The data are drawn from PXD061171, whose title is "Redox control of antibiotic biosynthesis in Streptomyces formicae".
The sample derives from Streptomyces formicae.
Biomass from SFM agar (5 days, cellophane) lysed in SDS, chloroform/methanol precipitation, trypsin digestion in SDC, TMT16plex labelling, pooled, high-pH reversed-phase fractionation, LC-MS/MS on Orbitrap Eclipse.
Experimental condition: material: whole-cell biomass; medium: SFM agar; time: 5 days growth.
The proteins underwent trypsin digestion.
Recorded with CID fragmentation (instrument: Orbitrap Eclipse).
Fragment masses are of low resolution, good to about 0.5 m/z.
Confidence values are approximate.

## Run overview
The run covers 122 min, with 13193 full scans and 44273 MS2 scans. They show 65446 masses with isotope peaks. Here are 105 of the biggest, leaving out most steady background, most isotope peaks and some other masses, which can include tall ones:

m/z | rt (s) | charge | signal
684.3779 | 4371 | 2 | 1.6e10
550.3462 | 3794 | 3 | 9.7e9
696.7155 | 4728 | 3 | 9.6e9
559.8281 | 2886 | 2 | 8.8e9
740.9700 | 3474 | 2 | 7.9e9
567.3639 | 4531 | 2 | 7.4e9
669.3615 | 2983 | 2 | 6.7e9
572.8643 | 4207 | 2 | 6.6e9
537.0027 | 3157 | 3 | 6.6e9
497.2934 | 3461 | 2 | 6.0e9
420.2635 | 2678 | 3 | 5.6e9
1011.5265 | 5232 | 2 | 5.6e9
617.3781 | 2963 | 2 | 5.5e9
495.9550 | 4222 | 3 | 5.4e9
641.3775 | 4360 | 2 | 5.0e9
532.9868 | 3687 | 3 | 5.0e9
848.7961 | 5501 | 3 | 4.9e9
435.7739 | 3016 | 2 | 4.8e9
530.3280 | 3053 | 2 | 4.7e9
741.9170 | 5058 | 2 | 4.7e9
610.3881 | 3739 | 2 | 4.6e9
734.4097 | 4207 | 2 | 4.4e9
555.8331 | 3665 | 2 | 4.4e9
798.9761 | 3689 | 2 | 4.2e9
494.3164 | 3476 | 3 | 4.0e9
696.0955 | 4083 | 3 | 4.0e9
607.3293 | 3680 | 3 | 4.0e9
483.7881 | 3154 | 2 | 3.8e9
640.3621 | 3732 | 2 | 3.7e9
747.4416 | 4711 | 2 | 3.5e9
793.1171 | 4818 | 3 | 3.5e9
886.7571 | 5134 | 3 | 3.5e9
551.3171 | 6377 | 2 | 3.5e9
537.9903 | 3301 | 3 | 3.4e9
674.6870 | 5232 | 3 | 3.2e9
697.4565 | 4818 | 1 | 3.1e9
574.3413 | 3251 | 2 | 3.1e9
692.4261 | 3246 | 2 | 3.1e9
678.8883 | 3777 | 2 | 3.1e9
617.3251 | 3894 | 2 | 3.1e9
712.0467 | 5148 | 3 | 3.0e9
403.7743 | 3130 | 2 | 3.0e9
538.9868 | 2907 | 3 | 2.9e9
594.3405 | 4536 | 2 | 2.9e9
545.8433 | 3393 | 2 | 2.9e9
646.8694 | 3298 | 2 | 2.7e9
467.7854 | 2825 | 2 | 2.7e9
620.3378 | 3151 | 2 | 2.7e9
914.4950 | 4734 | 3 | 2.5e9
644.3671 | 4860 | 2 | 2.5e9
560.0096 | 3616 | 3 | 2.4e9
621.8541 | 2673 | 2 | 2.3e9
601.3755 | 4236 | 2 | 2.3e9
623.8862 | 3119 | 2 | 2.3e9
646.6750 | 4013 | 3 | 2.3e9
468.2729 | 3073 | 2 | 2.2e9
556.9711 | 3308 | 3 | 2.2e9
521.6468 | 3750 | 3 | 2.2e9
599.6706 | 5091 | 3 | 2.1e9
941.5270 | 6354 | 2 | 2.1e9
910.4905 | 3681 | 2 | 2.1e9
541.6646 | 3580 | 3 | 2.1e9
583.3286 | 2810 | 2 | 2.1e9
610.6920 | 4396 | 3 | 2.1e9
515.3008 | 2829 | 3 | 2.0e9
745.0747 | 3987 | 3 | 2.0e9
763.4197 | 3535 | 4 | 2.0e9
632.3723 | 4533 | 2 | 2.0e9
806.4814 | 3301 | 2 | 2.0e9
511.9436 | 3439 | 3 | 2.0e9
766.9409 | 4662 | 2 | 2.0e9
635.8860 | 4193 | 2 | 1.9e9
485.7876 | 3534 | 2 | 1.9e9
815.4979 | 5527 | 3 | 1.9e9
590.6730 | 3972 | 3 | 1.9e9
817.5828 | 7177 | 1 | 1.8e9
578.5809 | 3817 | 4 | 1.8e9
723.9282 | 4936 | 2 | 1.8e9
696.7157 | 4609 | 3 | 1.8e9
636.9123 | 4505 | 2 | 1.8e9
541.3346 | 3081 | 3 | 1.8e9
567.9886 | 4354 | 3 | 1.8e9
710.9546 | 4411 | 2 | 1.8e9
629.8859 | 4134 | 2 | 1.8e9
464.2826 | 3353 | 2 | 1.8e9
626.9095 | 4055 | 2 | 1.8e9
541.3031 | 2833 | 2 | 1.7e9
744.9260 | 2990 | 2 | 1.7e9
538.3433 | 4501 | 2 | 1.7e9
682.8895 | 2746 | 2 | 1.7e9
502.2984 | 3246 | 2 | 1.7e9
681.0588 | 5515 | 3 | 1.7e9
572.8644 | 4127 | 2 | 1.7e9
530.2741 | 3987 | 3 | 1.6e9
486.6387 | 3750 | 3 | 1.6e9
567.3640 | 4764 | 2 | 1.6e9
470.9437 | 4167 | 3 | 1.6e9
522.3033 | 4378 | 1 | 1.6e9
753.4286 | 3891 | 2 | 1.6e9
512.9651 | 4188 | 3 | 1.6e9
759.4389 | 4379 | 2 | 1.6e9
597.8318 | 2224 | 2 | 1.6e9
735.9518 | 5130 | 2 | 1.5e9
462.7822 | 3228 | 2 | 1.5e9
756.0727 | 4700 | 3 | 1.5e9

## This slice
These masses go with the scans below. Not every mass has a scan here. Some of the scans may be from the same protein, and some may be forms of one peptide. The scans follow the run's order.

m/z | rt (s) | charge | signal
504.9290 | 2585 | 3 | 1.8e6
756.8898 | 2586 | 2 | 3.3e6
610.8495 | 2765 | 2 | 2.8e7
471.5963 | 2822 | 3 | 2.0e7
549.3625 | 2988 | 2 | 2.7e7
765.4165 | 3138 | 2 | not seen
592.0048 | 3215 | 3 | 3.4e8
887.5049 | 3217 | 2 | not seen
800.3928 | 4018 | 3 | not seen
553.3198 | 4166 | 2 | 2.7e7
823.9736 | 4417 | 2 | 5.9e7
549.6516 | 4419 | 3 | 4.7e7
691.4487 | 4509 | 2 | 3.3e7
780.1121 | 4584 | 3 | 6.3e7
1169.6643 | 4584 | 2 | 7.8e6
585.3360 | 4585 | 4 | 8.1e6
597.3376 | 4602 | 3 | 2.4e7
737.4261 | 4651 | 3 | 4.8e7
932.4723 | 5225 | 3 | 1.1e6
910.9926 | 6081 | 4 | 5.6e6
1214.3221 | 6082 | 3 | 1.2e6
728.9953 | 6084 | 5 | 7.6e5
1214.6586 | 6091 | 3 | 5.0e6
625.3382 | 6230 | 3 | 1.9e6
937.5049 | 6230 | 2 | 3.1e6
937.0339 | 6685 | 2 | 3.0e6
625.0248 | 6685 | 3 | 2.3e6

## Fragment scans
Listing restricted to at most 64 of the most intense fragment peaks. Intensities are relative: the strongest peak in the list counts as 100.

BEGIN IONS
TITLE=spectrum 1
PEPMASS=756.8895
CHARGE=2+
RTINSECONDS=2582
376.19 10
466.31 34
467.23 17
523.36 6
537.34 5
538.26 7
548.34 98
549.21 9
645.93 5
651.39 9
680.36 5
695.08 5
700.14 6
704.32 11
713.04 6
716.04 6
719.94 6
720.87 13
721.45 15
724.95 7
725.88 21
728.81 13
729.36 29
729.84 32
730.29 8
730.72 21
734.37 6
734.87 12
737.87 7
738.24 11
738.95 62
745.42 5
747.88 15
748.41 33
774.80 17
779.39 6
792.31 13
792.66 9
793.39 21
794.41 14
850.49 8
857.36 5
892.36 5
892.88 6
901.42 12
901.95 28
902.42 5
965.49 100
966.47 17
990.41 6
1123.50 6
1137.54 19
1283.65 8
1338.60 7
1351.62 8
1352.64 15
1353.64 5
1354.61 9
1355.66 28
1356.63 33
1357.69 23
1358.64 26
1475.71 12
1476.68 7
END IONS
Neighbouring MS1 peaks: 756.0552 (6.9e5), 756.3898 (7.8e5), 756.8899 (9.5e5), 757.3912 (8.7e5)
Assignment: [+304.2071]-AFQQADGTTNR
Estimated confidence: near certain, 99%
From: Circadian input-output histidine kinase CikA (KY5_2675, A0A291Q895)
Matched peaks:
  376.19 b1
  523.36 b2
  548.34 y5
  549.21 y5 isotope
  651.39 b3
  734.37 y7
  747.88 precursor-H2O++
  779.39 b4
  850.49 b5
  965.49 b6
  966.47 b6 isotope
  990.41 y9
  1123.50 b8
  1137.54 y10
  1338.60 b10

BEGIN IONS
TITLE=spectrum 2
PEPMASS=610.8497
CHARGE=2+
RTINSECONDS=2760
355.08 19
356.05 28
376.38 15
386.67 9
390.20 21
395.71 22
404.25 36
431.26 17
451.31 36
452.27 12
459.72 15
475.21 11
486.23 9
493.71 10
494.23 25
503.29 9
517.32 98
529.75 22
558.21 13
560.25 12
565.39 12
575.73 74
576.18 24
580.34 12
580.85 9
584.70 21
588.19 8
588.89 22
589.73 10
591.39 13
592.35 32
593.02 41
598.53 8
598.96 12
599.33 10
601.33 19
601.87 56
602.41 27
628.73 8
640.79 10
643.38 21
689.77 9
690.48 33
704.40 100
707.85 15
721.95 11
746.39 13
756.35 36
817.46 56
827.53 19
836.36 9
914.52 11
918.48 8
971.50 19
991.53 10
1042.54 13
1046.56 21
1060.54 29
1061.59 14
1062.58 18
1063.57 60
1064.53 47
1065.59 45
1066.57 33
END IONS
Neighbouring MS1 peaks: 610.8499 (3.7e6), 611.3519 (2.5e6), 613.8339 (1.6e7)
Assignment: [+304.2071]-VAGGDLTQR
Estimated confidence: near certain, 99%
From: Circadian input-output histidine kinase CikA (KY5_2675, A0A291Q895)
Matched peaks:
  376.38 a1
  404.25 y3 or b1
  475.21 b2
  517.32 y4
  601.87 precursor-H2O++
  704.40 b5
  746.39 y7
  817.46 y8
  918.48 b7
  1046.56 b8

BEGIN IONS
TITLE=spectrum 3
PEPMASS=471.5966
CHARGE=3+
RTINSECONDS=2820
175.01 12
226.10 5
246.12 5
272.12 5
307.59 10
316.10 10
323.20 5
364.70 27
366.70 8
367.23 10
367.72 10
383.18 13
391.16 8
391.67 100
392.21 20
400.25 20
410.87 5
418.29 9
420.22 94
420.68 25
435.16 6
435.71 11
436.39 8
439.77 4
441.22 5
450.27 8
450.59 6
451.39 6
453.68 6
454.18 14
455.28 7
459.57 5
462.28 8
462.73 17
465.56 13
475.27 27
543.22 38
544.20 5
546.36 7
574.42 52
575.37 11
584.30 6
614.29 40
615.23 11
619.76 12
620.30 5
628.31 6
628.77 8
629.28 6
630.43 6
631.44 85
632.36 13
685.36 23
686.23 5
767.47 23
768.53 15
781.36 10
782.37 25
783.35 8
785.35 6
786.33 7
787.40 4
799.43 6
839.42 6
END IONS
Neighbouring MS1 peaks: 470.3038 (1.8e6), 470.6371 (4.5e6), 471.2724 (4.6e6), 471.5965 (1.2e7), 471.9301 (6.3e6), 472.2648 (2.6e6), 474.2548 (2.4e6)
Assignment: [+304.2071]-LGVGPAAC[+57.0215]HAR
Estimated confidence: near certain, 99%
From: Alpha-methylacyl-CoA racemase (KY5_7094, A0A291QKL4)
Matched peaks:
  175.01 y1
  246.12 y2
  272.12 y4++
  307.59 y5++
  364.70 b5++
  383.18 y3
  391.67 y7++
  400.25 b6++
  418.29 b1
  420.22 y8++
  435.71 b7++
  465.56 precursor-H2O+++
  475.27 b2
  543.22 y4
  544.20 y4 isotope
  546.36 a3
  574.42 b3
  575.37 b3 isotope
  584.30 b9++
  614.29 y5
  615.23 y5 isotope
  619.76 b10++
  631.44 b4
  632.36 b4 isotope
  685.36 y6
  686.23 y6 isotope
  782.37 y7
  783.35 y7 isotope
  799.43 b6
  839.42 y8

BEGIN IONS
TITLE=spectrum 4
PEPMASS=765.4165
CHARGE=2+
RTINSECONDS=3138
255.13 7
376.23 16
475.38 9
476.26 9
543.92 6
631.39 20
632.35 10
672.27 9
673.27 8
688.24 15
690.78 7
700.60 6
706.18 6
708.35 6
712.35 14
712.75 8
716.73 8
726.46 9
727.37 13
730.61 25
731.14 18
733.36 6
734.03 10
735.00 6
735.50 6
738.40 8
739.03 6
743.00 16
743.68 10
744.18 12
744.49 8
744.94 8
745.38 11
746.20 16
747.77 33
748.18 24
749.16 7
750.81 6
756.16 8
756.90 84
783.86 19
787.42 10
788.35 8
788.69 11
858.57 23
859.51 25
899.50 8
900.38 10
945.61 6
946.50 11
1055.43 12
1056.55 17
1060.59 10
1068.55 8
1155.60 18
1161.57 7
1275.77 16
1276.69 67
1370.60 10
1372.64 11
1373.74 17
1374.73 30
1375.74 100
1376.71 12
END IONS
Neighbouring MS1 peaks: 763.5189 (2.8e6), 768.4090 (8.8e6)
Assignment: [+304.2071]-AVGVGVASGGTDVH
Estimated confidence: near certain, 99%
From: Serine hydroxymethyltransferase (glyA, A0A291QG22)
Matched peaks:
  255.13 y2
  376.23 b1
  475.38 b2
  631.39 b4
  632.35 b4 isotope
  672.27 y7
  688.24 b5
  787.42 b6
  858.57 b7
  899.50 y10
  945.61 b8
  1055.43 y12
  1275.77 b12
  1374.73 b13

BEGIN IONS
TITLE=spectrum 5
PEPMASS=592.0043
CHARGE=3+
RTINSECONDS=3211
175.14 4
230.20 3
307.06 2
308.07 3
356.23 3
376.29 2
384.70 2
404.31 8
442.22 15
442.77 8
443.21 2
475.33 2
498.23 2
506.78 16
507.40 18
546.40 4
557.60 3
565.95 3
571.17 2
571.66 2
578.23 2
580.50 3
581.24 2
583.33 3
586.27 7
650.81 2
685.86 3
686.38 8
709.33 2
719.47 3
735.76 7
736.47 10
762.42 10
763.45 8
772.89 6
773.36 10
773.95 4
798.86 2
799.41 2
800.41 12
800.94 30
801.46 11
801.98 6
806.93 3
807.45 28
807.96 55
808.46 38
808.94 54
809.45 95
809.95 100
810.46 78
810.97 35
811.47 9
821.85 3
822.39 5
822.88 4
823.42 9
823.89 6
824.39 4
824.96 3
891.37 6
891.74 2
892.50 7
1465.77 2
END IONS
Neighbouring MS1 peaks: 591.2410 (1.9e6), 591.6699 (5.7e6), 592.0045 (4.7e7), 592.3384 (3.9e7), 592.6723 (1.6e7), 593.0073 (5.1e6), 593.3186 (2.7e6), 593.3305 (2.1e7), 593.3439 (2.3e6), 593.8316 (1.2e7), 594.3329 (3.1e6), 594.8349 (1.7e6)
Assignment: [+304.2071]-VAASEEFK[+304.2071]ER
Estimated confidence: very likely, 90%
From: Serine hydroxymethyltransferase (glyA, A0A291QG22)
Matched peaks:
  175.14 y1
  376.29 a1
  404.31 b1
  442.22 y4++
  475.33 b2
  506.78 y5++
  546.40 b3
  571.66 y6++
  586.27 precursor-H2O+++
  685.86 y9++
  719.47 y3-NH3
  736.47 y3
  762.42 b5
  800.94 b9++
  891.37 b6

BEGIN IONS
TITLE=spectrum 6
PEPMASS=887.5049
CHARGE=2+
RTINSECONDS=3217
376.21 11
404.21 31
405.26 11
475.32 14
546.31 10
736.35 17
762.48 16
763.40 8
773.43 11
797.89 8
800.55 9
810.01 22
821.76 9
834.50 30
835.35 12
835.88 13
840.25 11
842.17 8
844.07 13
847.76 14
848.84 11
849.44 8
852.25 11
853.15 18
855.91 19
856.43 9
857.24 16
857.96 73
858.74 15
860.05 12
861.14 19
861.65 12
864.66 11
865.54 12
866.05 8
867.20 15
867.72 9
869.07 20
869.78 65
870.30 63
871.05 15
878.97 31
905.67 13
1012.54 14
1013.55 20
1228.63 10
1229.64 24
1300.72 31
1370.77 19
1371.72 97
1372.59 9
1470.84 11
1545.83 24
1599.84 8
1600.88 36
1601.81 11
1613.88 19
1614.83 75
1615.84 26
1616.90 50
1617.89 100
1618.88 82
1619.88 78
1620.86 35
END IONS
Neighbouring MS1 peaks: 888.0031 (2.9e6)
The same neutral mass as scan 5, in a different charge state and at about the same time. Shared peaks include that scan's b1, b2, b3, b5, b9++ and y3.
Assignment: [+304.2071]-VAASEEFK[+304.2071]ER
Estimated confidence: very likely, 90%
From: Serine hydroxymethyltransferase (glyA, A0A291QG22)
Matched peaks:
  376.21 a1
  404.21 b1
  405.26 b1 isotope
  475.32 b2
  546.31 b3
  736.35 y3
  762.48 b5
  763.40 b5 isotope
  800.55 b9++
  865.54 y4-H2O
  878.97 precursor-H2O++
  1012.54 y5
  1228.63 y7
  1370.77 y9
  1470.84 b8
  1599.84 b9

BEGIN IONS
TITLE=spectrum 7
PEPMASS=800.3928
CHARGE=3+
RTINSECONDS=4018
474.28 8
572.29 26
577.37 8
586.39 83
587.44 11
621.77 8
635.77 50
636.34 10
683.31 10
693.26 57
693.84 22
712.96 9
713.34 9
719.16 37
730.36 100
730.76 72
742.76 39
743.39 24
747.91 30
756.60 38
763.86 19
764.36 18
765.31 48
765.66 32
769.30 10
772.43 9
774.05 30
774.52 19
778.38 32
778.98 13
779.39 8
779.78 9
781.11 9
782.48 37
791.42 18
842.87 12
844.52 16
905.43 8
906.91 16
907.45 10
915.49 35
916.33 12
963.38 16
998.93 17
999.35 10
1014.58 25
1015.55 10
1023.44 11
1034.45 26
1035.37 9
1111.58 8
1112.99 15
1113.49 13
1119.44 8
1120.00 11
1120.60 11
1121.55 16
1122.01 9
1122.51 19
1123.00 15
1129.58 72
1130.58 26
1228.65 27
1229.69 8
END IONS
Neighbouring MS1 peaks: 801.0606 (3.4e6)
Assignment: [+304.2071]-YYGGC[+57.0215]EHVDVAEQIAIDR
Estimated confidence: near certain, 99%
From: Serine hydroxymethyltransferase (glyA, A0A291QG22)
Matched peaks:
  474.28 y4
  577.37 b7-H2O++
  586.39 b7++
  635.77 b8++
  683.31 y12++
  693.26 b9++
  742.76 b10++
  747.91 y13++
  778.38 b11++
  842.87 b12++
  844.52 y7
  905.43 b5
  906.91 b13++
  915.49 y8
  916.33 y8 isotope
  963.38 b14++
  998.93 b15++
  1014.58 y9
  1015.55 y9 isotope
  1034.45 b6
  1035.37 b6 isotope
  1111.58 y10-H2O
  1112.99 b17++
  1129.58 y10
  1130.58 y10 isotope
  1228.65 y11
  1229.69 y11 isotope

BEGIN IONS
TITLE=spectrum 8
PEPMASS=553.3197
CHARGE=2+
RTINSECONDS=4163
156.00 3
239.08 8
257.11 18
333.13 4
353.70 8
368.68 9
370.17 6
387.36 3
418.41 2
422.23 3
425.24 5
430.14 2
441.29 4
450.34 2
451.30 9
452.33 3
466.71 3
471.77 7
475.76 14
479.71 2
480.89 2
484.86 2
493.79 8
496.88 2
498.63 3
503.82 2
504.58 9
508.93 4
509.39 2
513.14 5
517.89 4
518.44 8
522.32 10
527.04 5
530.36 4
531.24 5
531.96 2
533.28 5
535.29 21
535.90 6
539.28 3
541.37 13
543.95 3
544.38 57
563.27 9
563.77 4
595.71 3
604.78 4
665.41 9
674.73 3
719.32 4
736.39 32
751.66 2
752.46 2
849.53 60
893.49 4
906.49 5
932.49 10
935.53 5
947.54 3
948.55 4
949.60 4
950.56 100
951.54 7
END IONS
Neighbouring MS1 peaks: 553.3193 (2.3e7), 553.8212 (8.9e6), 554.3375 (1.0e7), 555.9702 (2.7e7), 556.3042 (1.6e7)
Assignment: [+304.2071]-NVFALTH
Estimated confidence: near certain, 98%
From: Circadian input-output histidine kinase CikA (KY5_2675, A0A291Q895)
Matched peaks:
  156.00 y1
  239.08 y2-H2O
  257.11 y2
  370.17 y3
  441.29 y4
  518.44 b2
  544.38 precursor-H2O++
  665.41 b3
  719.32 b4-NH3
  736.39 b4
  849.53 b5
  932.49 b6-H2O
  950.56 b6
  951.54 b6 isotope

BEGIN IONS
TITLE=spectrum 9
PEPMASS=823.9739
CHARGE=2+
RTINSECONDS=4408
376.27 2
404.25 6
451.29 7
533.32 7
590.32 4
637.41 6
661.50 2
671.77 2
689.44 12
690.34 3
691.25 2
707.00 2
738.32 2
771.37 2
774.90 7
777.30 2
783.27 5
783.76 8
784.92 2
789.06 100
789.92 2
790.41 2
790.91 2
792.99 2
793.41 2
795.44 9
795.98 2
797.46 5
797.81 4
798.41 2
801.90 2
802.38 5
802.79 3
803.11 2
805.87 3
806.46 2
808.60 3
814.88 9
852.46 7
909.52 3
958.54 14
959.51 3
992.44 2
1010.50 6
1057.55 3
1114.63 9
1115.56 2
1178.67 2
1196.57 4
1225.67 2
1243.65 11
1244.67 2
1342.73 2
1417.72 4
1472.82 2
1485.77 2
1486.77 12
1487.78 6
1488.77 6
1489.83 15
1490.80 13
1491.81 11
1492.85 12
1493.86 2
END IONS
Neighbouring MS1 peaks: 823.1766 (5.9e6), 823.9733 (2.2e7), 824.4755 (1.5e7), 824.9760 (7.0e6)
Assignment: [+304.2071]-VEGVYGTWK[+304.2071]
Estimated confidence: near certain, 99%
From: Circadian input-output histidine kinase CikA (KY5_2675, A0A291Q895)
Matched peaks:
  376.27 a1
  404.25 b1
  451.29 y1
  533.32 b2
  590.32 b3
  637.41 y2
  661.50 a4
  689.44 b4
  690.34 b4 isotope
  738.32 y3
  795.44 y4
  814.88 precursor-H2O++
  852.46 b5
  909.52 b6
  958.54 y5
  959.51 y5 isotope
  1010.50 b7
  1057.55 y6
  1114.63 y7
  1115.56 y7 isotope
  1178.67 b8-H2O
  1196.57 b8
  1225.67 y8-H2O
  1243.65 y8
  1244.67 y8 isotope

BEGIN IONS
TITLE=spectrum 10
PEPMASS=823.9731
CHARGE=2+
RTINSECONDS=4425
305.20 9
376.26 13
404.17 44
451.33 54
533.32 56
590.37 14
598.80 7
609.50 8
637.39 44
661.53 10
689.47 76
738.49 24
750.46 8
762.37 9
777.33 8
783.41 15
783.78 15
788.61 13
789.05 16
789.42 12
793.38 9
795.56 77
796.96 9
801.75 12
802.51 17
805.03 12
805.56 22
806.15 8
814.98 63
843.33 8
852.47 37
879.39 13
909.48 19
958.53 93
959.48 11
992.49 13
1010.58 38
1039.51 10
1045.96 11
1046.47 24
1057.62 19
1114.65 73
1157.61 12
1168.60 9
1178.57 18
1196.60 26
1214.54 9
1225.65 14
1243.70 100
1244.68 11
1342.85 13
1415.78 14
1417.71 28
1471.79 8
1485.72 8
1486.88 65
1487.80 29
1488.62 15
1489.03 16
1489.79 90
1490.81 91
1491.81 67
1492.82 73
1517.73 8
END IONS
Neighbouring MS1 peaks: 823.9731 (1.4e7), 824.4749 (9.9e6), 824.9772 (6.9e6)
Same precursor as scan 9 and at about the same time. Recurring here: scan 9's y1, y2, y3, y4, y5, y6, y7 and y8.
Assignment: [+304.2071]-VEGVYGTWK[+304.2071]
Estimated confidence: near certain, 99%
From: Circadian input-output histidine kinase CikA (KY5_2675, A0A291Q895)
Matched peaks:
  376.26 a1
  404.17 b1
  451.33 y1
  533.32 b2
  590.37 b3
  598.80 b8++
  637.39 y2
  689.47 b4
  738.49 y3
  795.56 y4
  814.98 precursor-H2O++
  852.47 b5
  909.48 b6
  958.53 y5
  959.48 y5 isotope
  992.49 b7-H2O
  1010.58 b7
  1057.62 y6
  1114.65 y7
  1168.60 a8
  1178.57 b8-H2O
  1196.60 b8
  1225.65 y8-H2O
  1243.70 y8
  1244.68 y8 isotope

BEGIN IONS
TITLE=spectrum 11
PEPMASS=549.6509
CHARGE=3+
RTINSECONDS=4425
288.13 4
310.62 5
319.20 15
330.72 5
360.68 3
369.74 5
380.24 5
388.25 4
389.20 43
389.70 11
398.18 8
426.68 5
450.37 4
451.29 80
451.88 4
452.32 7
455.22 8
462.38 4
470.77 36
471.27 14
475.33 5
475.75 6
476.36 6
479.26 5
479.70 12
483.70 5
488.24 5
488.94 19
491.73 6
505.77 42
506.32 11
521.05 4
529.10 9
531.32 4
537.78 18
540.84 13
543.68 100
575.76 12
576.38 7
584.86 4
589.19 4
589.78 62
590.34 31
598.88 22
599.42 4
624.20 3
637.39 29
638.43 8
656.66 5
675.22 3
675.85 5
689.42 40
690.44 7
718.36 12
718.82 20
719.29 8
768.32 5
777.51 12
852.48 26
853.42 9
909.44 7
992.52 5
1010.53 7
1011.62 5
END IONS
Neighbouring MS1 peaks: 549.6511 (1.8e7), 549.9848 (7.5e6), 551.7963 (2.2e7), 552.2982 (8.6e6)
The same neutral mass as scan 10, in a different charge state and at about the same time. Recurring here: scan 10's b3, b4, b5, b6, b7, b8++, y1 and y2.
Assignment: [+304.2071]-VEGVYGTWK[+304.2071]
Estimated confidence: near certain, 99%
From: Circadian input-output histidine kinase CikA (KY5_2675, A0A291Q895)
Matched peaks:
  319.20 y2++
  369.74 y3++
  389.20 y4-H2O++
  398.18 y4++
  451.29 y1
  455.22 b6++
  470.77 y5-H2O++
  479.70 y5++
  505.77 b7++
  529.10 y6++
  543.68 precursor-H2O+++
  589.78 b8-H2O++
  590.34 b3
  598.88 b8++
  637.39 y2
  638.43 y2 isotope
  689.42 b4
  690.44 b4 isotope
  852.48 b5
  853.42 b5 isotope
  909.44 b6
  992.52 b7-H2O
  1010.53 b7
  1011.62 b7 isotope

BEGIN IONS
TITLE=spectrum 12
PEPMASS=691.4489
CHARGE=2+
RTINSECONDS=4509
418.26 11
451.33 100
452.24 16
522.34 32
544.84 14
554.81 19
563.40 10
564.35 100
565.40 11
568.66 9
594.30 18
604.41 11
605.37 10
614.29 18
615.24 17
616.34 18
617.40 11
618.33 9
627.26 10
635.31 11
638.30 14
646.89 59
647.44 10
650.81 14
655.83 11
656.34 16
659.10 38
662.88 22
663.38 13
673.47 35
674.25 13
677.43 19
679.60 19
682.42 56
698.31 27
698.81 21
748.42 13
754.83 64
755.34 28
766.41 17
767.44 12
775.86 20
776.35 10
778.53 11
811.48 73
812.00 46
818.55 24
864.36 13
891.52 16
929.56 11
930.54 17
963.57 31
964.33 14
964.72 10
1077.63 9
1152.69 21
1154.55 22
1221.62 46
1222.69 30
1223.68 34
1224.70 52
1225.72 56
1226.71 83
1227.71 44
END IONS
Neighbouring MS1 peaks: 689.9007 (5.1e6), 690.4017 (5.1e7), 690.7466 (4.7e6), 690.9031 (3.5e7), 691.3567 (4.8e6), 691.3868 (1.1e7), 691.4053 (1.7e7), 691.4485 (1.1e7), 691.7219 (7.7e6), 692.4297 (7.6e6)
Assignment: [+304.2071]-SVIVDLK[+304.2071]
Estimated confidence: likely, 80%
From: Alpha-methylacyl-CoA racemase (KY5_7094, A0A291QKL4), if the peptide is right
Matched peaks:
  451.33 y1
  452.24 y1 isotope
  564.35 y2
  565.40 y2 isotope
  604.41 b3
  679.60 y3
  682.42 precursor-H2O++
  778.53 y4
  818.55 b5
  891.52 y5

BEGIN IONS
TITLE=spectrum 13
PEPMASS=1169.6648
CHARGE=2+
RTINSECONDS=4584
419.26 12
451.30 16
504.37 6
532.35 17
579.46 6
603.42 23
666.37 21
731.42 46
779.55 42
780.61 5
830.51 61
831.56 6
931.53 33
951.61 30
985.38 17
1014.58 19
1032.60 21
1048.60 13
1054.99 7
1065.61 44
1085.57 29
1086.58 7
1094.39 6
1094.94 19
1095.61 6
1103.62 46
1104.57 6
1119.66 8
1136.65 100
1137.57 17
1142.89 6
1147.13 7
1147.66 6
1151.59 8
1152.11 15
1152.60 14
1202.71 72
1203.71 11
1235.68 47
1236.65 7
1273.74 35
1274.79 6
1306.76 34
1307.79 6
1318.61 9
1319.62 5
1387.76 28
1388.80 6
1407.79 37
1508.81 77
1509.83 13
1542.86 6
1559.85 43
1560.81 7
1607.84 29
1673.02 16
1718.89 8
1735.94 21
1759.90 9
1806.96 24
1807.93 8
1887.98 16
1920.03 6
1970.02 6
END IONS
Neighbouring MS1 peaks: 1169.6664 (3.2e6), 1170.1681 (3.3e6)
Assignment: [+304.2071]-NIAQVTTAVANGDLSQK[+304.2071]
Estimated confidence: near certain, 99%
From: Circadian input-output histidine kinase CikA (KY5_2675, A0A291Q895)
Matched peaks:
  419.26 b1
  451.30 y1
  504.37 a2
  532.35 b2
  579.46 y2
  603.42 b3
  666.37 y3
  731.42 b4
  779.55 y4
  780.61 y4 isotope
  830.51 b5
  831.56 b5 isotope
  931.53 b6
  951.61 y6
  1014.58 b7-H2O
  1032.60 b7
  1048.60 y7-NH3
  1065.61 y7
  1085.57 b8-H2O
  1103.62 b8
  1104.57 b8 isotope
  1119.66 y8-NH3
  1136.65 y8
  1137.57 y8 isotope
  1202.71 b9
  1203.71 b9 isotope
  1235.68 y9
  1236.65 y9 isotope
  1273.74 b10
  1274.79 b10 isotope
  1306.76 y10
  1307.79 y10 isotope
  1387.76 b11
  1388.80 b11 isotope
  1407.79 y11
  1508.81 y12
  1509.83 y12 isotope
  1542.86 b13-NH3
  1559.85 b13
  1560.81 b13 isotope
  1607.84 y13
  1673.02 b14
  1718.89 y14-NH3
  1735.94 y14
  1759.90 b15
  1806.96 y15
  1807.93 y15 isotope
  1887.98 b16
  1920.03 y16

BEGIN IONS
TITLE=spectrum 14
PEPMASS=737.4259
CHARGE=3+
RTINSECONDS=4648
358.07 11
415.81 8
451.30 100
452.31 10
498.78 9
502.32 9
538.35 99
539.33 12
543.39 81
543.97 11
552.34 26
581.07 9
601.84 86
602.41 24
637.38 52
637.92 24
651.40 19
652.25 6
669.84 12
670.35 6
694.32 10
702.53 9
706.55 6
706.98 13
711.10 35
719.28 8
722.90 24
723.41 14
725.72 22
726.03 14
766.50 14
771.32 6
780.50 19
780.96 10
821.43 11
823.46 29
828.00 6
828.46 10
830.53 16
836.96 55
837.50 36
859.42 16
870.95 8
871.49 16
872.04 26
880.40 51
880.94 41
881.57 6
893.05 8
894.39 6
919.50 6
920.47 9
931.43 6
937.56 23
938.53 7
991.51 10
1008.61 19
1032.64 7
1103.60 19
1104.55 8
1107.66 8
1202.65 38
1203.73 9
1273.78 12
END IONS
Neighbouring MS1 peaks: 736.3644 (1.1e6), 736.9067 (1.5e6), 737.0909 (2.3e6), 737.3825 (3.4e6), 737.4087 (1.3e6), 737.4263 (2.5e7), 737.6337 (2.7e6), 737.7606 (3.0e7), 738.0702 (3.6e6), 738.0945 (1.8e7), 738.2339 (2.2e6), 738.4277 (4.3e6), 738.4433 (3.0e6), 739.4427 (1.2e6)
Assignment: [+304.2071]-NIAQVTTAVANGDLSK[+304.2071]
Estimated confidence: near certain, 99%
From: Circadian input-output histidine kinase CikA (KY5_2675, A0A291Q895)
Matched peaks:
  451.30 y1
  452.31 y1 isotope
  538.35 y2
  539.33 y2 isotope
  543.39 b8-H2O++
  552.34 b8++
  601.84 b9++
  637.38 b10++
  651.40 y3
  652.25 y3 isotope
  694.32 b11++
  722.90 b12++
  766.50 y4
  771.32 b13-H2O++
  780.50 b13++
  823.46 y5
  828.00 b14-H2O++
  830.53 b5
  836.96 b14++
  871.49 b15-H2O++
  880.40 b15++
  919.50 y6-H2O
  920.47 y6-NH3
  931.43 b6
  937.56 y6
  938.53 y6 isotope
  991.51 y7-NH3
  1008.61 y7
  1032.64 b7
  1103.60 b8
  1104.55 b8 isotope
  1107.66 y8
  1202.65 b9
  1203.73 b9 isotope
  1273.78 b10

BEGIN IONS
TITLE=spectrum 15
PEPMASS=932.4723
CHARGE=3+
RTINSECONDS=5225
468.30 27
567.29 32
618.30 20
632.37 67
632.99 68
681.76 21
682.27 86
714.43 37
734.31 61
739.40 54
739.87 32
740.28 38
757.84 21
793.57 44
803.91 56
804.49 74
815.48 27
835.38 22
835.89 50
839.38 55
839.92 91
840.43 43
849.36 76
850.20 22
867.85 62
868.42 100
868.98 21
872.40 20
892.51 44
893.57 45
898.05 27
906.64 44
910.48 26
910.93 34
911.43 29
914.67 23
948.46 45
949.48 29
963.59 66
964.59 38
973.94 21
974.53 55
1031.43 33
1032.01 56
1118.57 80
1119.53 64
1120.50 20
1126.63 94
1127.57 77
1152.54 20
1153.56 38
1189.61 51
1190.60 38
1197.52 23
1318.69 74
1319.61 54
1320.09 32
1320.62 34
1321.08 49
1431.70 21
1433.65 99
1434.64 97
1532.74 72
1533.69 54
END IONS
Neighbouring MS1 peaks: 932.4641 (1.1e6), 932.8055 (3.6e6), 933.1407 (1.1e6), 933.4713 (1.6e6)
Assignment: [+304.2071]-QFNVVAYHVDEAGLVDMAEVER
Estimated confidence: near certain, 99%
From: Serine hydroxymethyltransferase (glyA, A0A291QG22)
Matched peaks:
  632.37 b8++
  681.76 b9++
  734.31 y6
  739.40 b10++ or y20+++
  757.84 y14-H2O++
  793.57 b4
  803.91 b11++
  835.89 y15++
  839.92 b12++
  849.36 y7
  850.20 y7 isotope
  868.42 b13++
  892.51 b5
  948.46 y8
  949.48 y8 isotope
  963.59 b6
  964.59 b6 isotope
  973.94 b15++
  1032.01 b16++
  1118.57 y10
  1119.53 y10 isotope
  1126.63 b7
  1127.57 b7 isotope
  1189.61 y11
  1190.60 y11 isotope
  1197.52 b19++
  1318.69 y12
  1319.61 y12 isotope
  1433.65 y13
  1434.64 y13 isotope
  1532.74 y14
  1533.69 y14 isotope

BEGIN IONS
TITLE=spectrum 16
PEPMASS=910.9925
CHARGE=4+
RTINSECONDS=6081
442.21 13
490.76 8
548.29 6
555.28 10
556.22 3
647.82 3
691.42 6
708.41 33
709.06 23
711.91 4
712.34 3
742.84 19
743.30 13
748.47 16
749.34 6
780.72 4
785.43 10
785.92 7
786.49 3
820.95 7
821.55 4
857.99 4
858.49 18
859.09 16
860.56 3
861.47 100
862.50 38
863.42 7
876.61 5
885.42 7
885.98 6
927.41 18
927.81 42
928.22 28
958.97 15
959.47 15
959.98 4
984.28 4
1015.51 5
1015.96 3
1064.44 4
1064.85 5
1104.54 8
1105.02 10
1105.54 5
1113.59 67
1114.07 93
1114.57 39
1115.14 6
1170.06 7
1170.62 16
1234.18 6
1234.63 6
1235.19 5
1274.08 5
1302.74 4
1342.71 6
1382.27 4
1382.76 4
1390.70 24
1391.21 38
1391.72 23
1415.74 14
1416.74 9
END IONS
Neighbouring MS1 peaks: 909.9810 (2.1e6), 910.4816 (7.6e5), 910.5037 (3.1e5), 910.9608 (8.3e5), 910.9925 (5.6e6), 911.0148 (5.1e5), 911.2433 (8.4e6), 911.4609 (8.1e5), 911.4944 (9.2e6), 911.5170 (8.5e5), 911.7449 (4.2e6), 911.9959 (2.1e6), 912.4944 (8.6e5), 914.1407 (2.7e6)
Assignment: [+304.2071]-DTGIGIPSEQLPVIFEAFQQADGTTNRK[+304.2071]
Estimated confidence: near certain, 99%
From: Circadian input-output histidine kinase CikA (KY5_2675, A0A291Q895)
Matched peaks:
  490.76 y6++
  548.29 y7++
  647.82 y9++
  691.42 b4
  708.41 b11++
  711.91 y10++
  742.84 y17+++
  748.47 b5
  749.34 b5 isotope
  785.43 y11++
  820.95 y12++
  861.47 b6
  862.50 b6 isotope
  885.42 y13++
  927.41 b15-H2O++ or y22+++
  958.97 y14++
  1015.51 y15++
  1104.54 y17-H2O++
  1114.07 y17++
  1170.62 y18++
  1234.18 y19++
  1302.74 b10
  1391.21 y22++
  1415.74 b11
  1416.74 b11 isotope

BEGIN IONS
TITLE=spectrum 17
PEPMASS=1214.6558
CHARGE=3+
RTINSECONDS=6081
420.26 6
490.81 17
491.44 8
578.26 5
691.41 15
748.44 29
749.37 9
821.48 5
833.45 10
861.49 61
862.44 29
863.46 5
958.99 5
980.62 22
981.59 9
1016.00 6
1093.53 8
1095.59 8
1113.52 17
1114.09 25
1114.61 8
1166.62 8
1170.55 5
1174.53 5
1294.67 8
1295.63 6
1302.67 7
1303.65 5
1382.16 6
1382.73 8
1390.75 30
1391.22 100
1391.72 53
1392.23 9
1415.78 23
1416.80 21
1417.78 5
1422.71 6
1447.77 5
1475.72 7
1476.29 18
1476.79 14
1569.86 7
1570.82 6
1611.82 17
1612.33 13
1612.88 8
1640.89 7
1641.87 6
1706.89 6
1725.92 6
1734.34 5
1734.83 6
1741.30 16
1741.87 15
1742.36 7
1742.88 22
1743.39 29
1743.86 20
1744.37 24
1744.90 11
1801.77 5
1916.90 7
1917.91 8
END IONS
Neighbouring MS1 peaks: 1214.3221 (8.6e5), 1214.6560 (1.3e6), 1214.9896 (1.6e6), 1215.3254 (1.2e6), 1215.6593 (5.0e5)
Assignment: [+304.2071]-DTGIGIPSEQLPVIFEAFQQADGTTNRK[+304.2071] isolated at M+1
Estimated confidence: likely, 70%
Other candidates: [+304.2071]-DTGIGIPSEQ[+0.9840]LPVIFEAFQQADGTTNRK[+304.2071] [long shot, 15%]; [+304.2071]-DTGIGIPSEQLPVIFEAFQ[+0.9840]QADGTTNRK[+304.2071] [long shot, 5%]; [+304.2071]-DTGIGIPSEQLPVIFEAFQQ[+0.9840]ADGTTNRK[+304.2071] [long shot, 5%]
From: Circadian input-output histidine kinase CikA (KY5_2675, A0A291Q895)
Matched peaks, assuming the first:
  420.26 b1
  490.81 y6++
  578.26 b3
  691.41 b4
  748.44 b5
  749.37 b5 isotope
  833.45 a6
  861.49 b6
  862.44 b6 isotope
  958.99 y14++
  980.62 y6
  981.59 y6 isotope
  1095.59 y7
  1114.09 y17++
  1166.62 y8
  1294.67 y9
  1295.63 y9 isotope
  1302.67 b10
  1303.65 b10 isotope
  1391.22 y22++
  1415.78 b11
  1416.80 b11 isotope
  1422.71 y10
  1447.77 y23++
  1475.72 y24++
  1569.86 y11
  1570.82 y11 isotope
  1611.82 b13
  1640.89 y12
  1641.87 y12 isotope
  1706.89 b14-H2O
  1916.90 y14
  1917.91 y14 isotope

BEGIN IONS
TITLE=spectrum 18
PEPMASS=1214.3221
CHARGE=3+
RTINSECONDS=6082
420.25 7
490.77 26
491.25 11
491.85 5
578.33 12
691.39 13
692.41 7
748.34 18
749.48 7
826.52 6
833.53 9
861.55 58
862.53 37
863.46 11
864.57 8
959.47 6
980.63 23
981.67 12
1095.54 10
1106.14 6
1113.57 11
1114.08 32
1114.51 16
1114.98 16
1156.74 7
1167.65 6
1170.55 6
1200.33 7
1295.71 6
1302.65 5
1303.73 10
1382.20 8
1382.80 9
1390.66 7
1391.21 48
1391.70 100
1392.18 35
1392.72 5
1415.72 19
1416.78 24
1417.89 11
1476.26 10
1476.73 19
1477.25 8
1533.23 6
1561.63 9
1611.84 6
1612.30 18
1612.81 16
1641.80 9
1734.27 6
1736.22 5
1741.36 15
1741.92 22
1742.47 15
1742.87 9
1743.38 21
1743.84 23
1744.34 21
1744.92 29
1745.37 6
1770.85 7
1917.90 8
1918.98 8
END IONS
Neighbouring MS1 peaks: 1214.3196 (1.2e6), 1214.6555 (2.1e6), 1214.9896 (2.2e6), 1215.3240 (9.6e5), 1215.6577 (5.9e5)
The same neutral mass as scan 16, at another charge and at about the same time. Shared peaks include that scan's b4, b5, b6, b10, b11, y6++, y17++ and y22++.
Assignment: [+304.2071]-DTGIGIPSEQLPVIFEAFQQADGTTNRK[+304.2071]
Estimated confidence: very likely, 90%
From: Circadian input-output histidine kinase CikA (KY5_2675, A0A291Q895)
Matched peaks:
  420.25 b1
  490.77 y6++
  578.33 b3
  691.39 b4
  692.41 b4 isotope
  748.34 b5
  749.48 b5 isotope
  833.53 a6
  861.55 b6
  862.53 b6 isotope
  980.63 y6
  981.67 y6 isotope
  1095.54 y7
  1114.08 y17++
  1156.74 b9-H2O
  1302.65 b10
  1391.21 y22++
  1415.72 b11
  1476.26 y24++

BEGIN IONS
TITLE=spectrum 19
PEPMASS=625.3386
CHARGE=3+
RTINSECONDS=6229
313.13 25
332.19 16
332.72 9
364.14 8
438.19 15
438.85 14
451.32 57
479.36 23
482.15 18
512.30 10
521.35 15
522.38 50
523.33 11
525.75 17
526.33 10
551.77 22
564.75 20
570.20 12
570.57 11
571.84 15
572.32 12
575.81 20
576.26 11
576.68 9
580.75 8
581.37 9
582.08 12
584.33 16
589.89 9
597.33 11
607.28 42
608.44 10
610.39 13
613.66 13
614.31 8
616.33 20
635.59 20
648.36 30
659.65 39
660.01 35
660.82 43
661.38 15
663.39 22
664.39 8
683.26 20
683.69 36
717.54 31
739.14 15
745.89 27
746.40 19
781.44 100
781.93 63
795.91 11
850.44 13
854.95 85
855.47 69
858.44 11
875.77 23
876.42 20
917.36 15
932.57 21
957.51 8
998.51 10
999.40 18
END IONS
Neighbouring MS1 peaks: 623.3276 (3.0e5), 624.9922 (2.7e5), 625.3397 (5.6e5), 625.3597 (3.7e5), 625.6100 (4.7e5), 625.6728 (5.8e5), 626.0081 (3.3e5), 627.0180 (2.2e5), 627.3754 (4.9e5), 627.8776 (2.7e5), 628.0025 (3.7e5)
Assignment: [+304.2071]-ELTPLVNAQYGAFF
Estimated confidence: very likely, 85%
From: Circadian input-output histidine kinase CikA (KY5_2675, A0A291Q895)
Matched peaks:
  313.13 y2
  571.84 b8++
  648.36 b3
  717.54 b10++
  745.89 b11++
  781.44 b12++
  854.95 b13++
  858.44 b5
  917.36 y8
  957.51 b6

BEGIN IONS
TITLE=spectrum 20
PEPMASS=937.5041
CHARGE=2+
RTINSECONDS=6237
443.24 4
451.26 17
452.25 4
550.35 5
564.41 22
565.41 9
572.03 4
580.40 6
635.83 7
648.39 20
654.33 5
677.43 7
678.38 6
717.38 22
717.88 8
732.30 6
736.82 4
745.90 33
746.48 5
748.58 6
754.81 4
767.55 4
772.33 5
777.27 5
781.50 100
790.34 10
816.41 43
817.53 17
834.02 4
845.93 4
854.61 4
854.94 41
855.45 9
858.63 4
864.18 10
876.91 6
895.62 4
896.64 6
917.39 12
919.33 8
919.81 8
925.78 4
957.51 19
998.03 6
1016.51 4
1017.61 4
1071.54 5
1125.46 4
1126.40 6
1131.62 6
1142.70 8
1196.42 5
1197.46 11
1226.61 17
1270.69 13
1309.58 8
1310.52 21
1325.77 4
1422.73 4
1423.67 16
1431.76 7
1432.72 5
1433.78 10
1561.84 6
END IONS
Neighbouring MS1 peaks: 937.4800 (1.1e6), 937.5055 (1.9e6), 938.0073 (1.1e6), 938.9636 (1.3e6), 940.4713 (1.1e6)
Same neutral mass as scan 19, at another charge and at about the same time. Recurring here: scan 19's b3, b5, b6 and y8.
Assignment: [+304.2071]-ELTPLVNAQYGAFF
Estimated confidence: near certain, 99%
From: Circadian input-output histidine kinase CikA (KY5_2675, A0A291Q895)
Matched peaks:
  648.39 b3
  717.38 a4
  732.30 y6
  858.63 b5
  917.39 y8
  957.51 b6
  1016.51 y9
  1071.54 b7
  1142.70 b8
  1226.61 y11
  1270.69 b9
  1309.58 y12-H2O
  1422.73 y13-H2O
  1423.67 y13-NH3
  1433.78 b10
  1561.84 b12

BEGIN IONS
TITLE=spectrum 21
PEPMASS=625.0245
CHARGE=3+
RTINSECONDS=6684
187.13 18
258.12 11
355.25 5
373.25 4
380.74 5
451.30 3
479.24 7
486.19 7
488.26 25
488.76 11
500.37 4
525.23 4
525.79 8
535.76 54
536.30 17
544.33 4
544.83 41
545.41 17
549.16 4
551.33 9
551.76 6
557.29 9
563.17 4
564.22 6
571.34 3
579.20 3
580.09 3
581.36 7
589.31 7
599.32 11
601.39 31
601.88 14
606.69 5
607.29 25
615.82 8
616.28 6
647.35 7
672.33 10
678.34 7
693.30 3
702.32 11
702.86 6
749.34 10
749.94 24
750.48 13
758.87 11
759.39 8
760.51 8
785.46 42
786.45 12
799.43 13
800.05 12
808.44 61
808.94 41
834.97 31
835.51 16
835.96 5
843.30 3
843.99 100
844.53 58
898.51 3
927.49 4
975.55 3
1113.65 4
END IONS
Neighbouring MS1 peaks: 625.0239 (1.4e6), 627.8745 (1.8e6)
Assignment: [+304.2071]-VNEINTLLDSLVAPA
Estimated confidence: very likely, 90%
From: Circadian input-output histidine kinase CikA (KY5_2675, A0A291Q895)
Matched peaks:
  187.13 y2
  258.12 y3
  488.26 b6++
  500.37 b2-H2O
  535.76 b7-H2O++
  544.83 b7++
  557.29 y6
  601.39 b8++
  647.35 b3
  672.33 y7
  702.32 b10++
  749.94 b11-H2O++
  758.87 b11++
  785.46 y8
  786.45 y8 isotope
  799.43 b12-H2O++
  808.44 b12++
  834.97 b13-H2O++
  843.99 b13++
  898.51 y9
  975.55 b6
  1113.65 y11

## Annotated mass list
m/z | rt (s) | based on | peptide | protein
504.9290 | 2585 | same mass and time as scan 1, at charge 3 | [+304.2071]-AFQQADGTTNR | Circadian input-output histidine kinase CikA (A0A291Q895)
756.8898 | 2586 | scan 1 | [+304.2071]-AFQQADGTTNR | Circadian input-output histidine kinase CikA (A0A291Q895)
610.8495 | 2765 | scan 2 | [+304.2071]-VAGGDLTQR | Circadian input-output histidine kinase CikA (A0A291Q895)
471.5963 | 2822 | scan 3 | [+304.2071]-LGVGPAAC[+57.0215]HAR | Alpha-methylacyl-CoA racemase (A0A291QKL4)
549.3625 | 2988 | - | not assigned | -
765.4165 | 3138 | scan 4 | [+304.2071]-AVGVGVASGGTDVH | glyA
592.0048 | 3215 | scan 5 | [+304.2071]-VAASEEFK[+304.2071]ER | glyA
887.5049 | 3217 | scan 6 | [+304.2071]-VAASEEFK[+304.2071]ER | glyA
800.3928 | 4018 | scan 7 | [+304.2071]-YYGGC[+57.0215]EHVDVAEQIAIDR | glyA
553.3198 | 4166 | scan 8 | [+304.2071]-NVFALTH | Circadian input-output histidine kinase CikA (A0A291Q895)
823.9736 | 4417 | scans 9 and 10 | [+304.2071]-VEGVYGTWK[+304.2071] | Circadian input-output histidine kinase CikA (A0A291Q895)
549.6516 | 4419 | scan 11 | [+304.2071]-VEGVYGTWK[+304.2071] | Circadian input-output histidine kinase CikA (A0A291Q895)
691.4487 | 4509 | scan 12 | [+304.2071]-SVIVDLK[+304.2071] (uncertain) | Alpha-methylacyl-CoA racemase (A0A291QKL4), if the peptide is right
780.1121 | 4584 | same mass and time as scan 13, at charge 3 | [+304.2071]-NIAQVTTAVANGDLSQK[+304.2071] | Circadian input-output histidine kinase CikA (A0A291Q895)
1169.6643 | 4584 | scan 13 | [+304.2071]-NIAQVTTAVANGDLSQK[+304.2071] | Circadian input-output histidine kinase CikA (A0A291Q895)
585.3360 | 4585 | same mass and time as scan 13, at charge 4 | [+304.2071]-NIAQVTTAVANGDLSQK[+304.2071] | Circadian input-output histidine kinase CikA (A0A291Q895)
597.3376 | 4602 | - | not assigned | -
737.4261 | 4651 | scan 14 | [+304.2071]-NIAQVTTAVANGDLSK[+304.2071] | Circadian input-output histidine kinase CikA (A0A291Q895)
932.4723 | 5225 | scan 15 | [+304.2071]-QFNVVAYHVDEAGLVDMAEVER | glyA
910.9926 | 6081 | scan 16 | [+304.2071]-DTGIGIPSEQLPVIFEAFQQADGTTNRK[+304.2071] | Circadian input-output histidine kinase CikA (A0A291Q895)
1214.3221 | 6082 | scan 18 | [+304.2071]-DTGIGIPSEQLPVIFEAFQQADGTTNRK[+304.2071] | Circadian input-output histidine kinase CikA (A0A291Q895)
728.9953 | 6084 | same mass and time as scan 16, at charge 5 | [+304.2071]-DTGIGIPSEQLPVIFEAFQQADGTTNRK[+304.2071] | Circadian input-output histidine kinase CikA (A0A291Q895)
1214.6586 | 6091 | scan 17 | [+304.2071]-DTGIGIPSEQLPVIFEAFQQADGTTNRK[+304.2071] isolated at M+1 (uncertain) | Circadian input-output histidine kinase CikA (A0A291Q895)
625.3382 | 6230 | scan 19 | [+304.2071]-ELTPLVNAQYGAFF | Circadian input-output histidine kinase CikA (A0A291Q895)
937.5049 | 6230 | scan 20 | [+304.2071]-ELTPLVNAQYGAFF | Circadian input-output histidine kinase CikA (A0A291Q895)
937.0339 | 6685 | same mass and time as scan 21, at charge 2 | [+304.2071]-VNEINTLLDSLVAPA | Circadian input-output histidine kinase CikA (A0A291Q895)
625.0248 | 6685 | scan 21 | [+304.2071]-VNEINTLLDSLVAPA | Circadian input-output histidine kinase CikA (A0A291Q895)

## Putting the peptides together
- Scans 1, 2, 8, 9, 10, 11, 13, 14, 16, 17, 18, 19, 20 and 21: 9 peptides of Circadian input-output histidine kinase CikA (KY5_2675, A0A291Q895). These scans cover residues 134-148, 158-166, 339-355, 523-538, 680-688, 783-796, 1143-1170 and 1283-1289 of its 1427 residues.
- Scans 4, 5, 6, 7 and 15: 4 peptides of Serine hydroxymethyltransferase (glyA, A0A291QG22). These scans cover residues 64-81, 139-160, 276-285 and 307-320 of its 420 residues.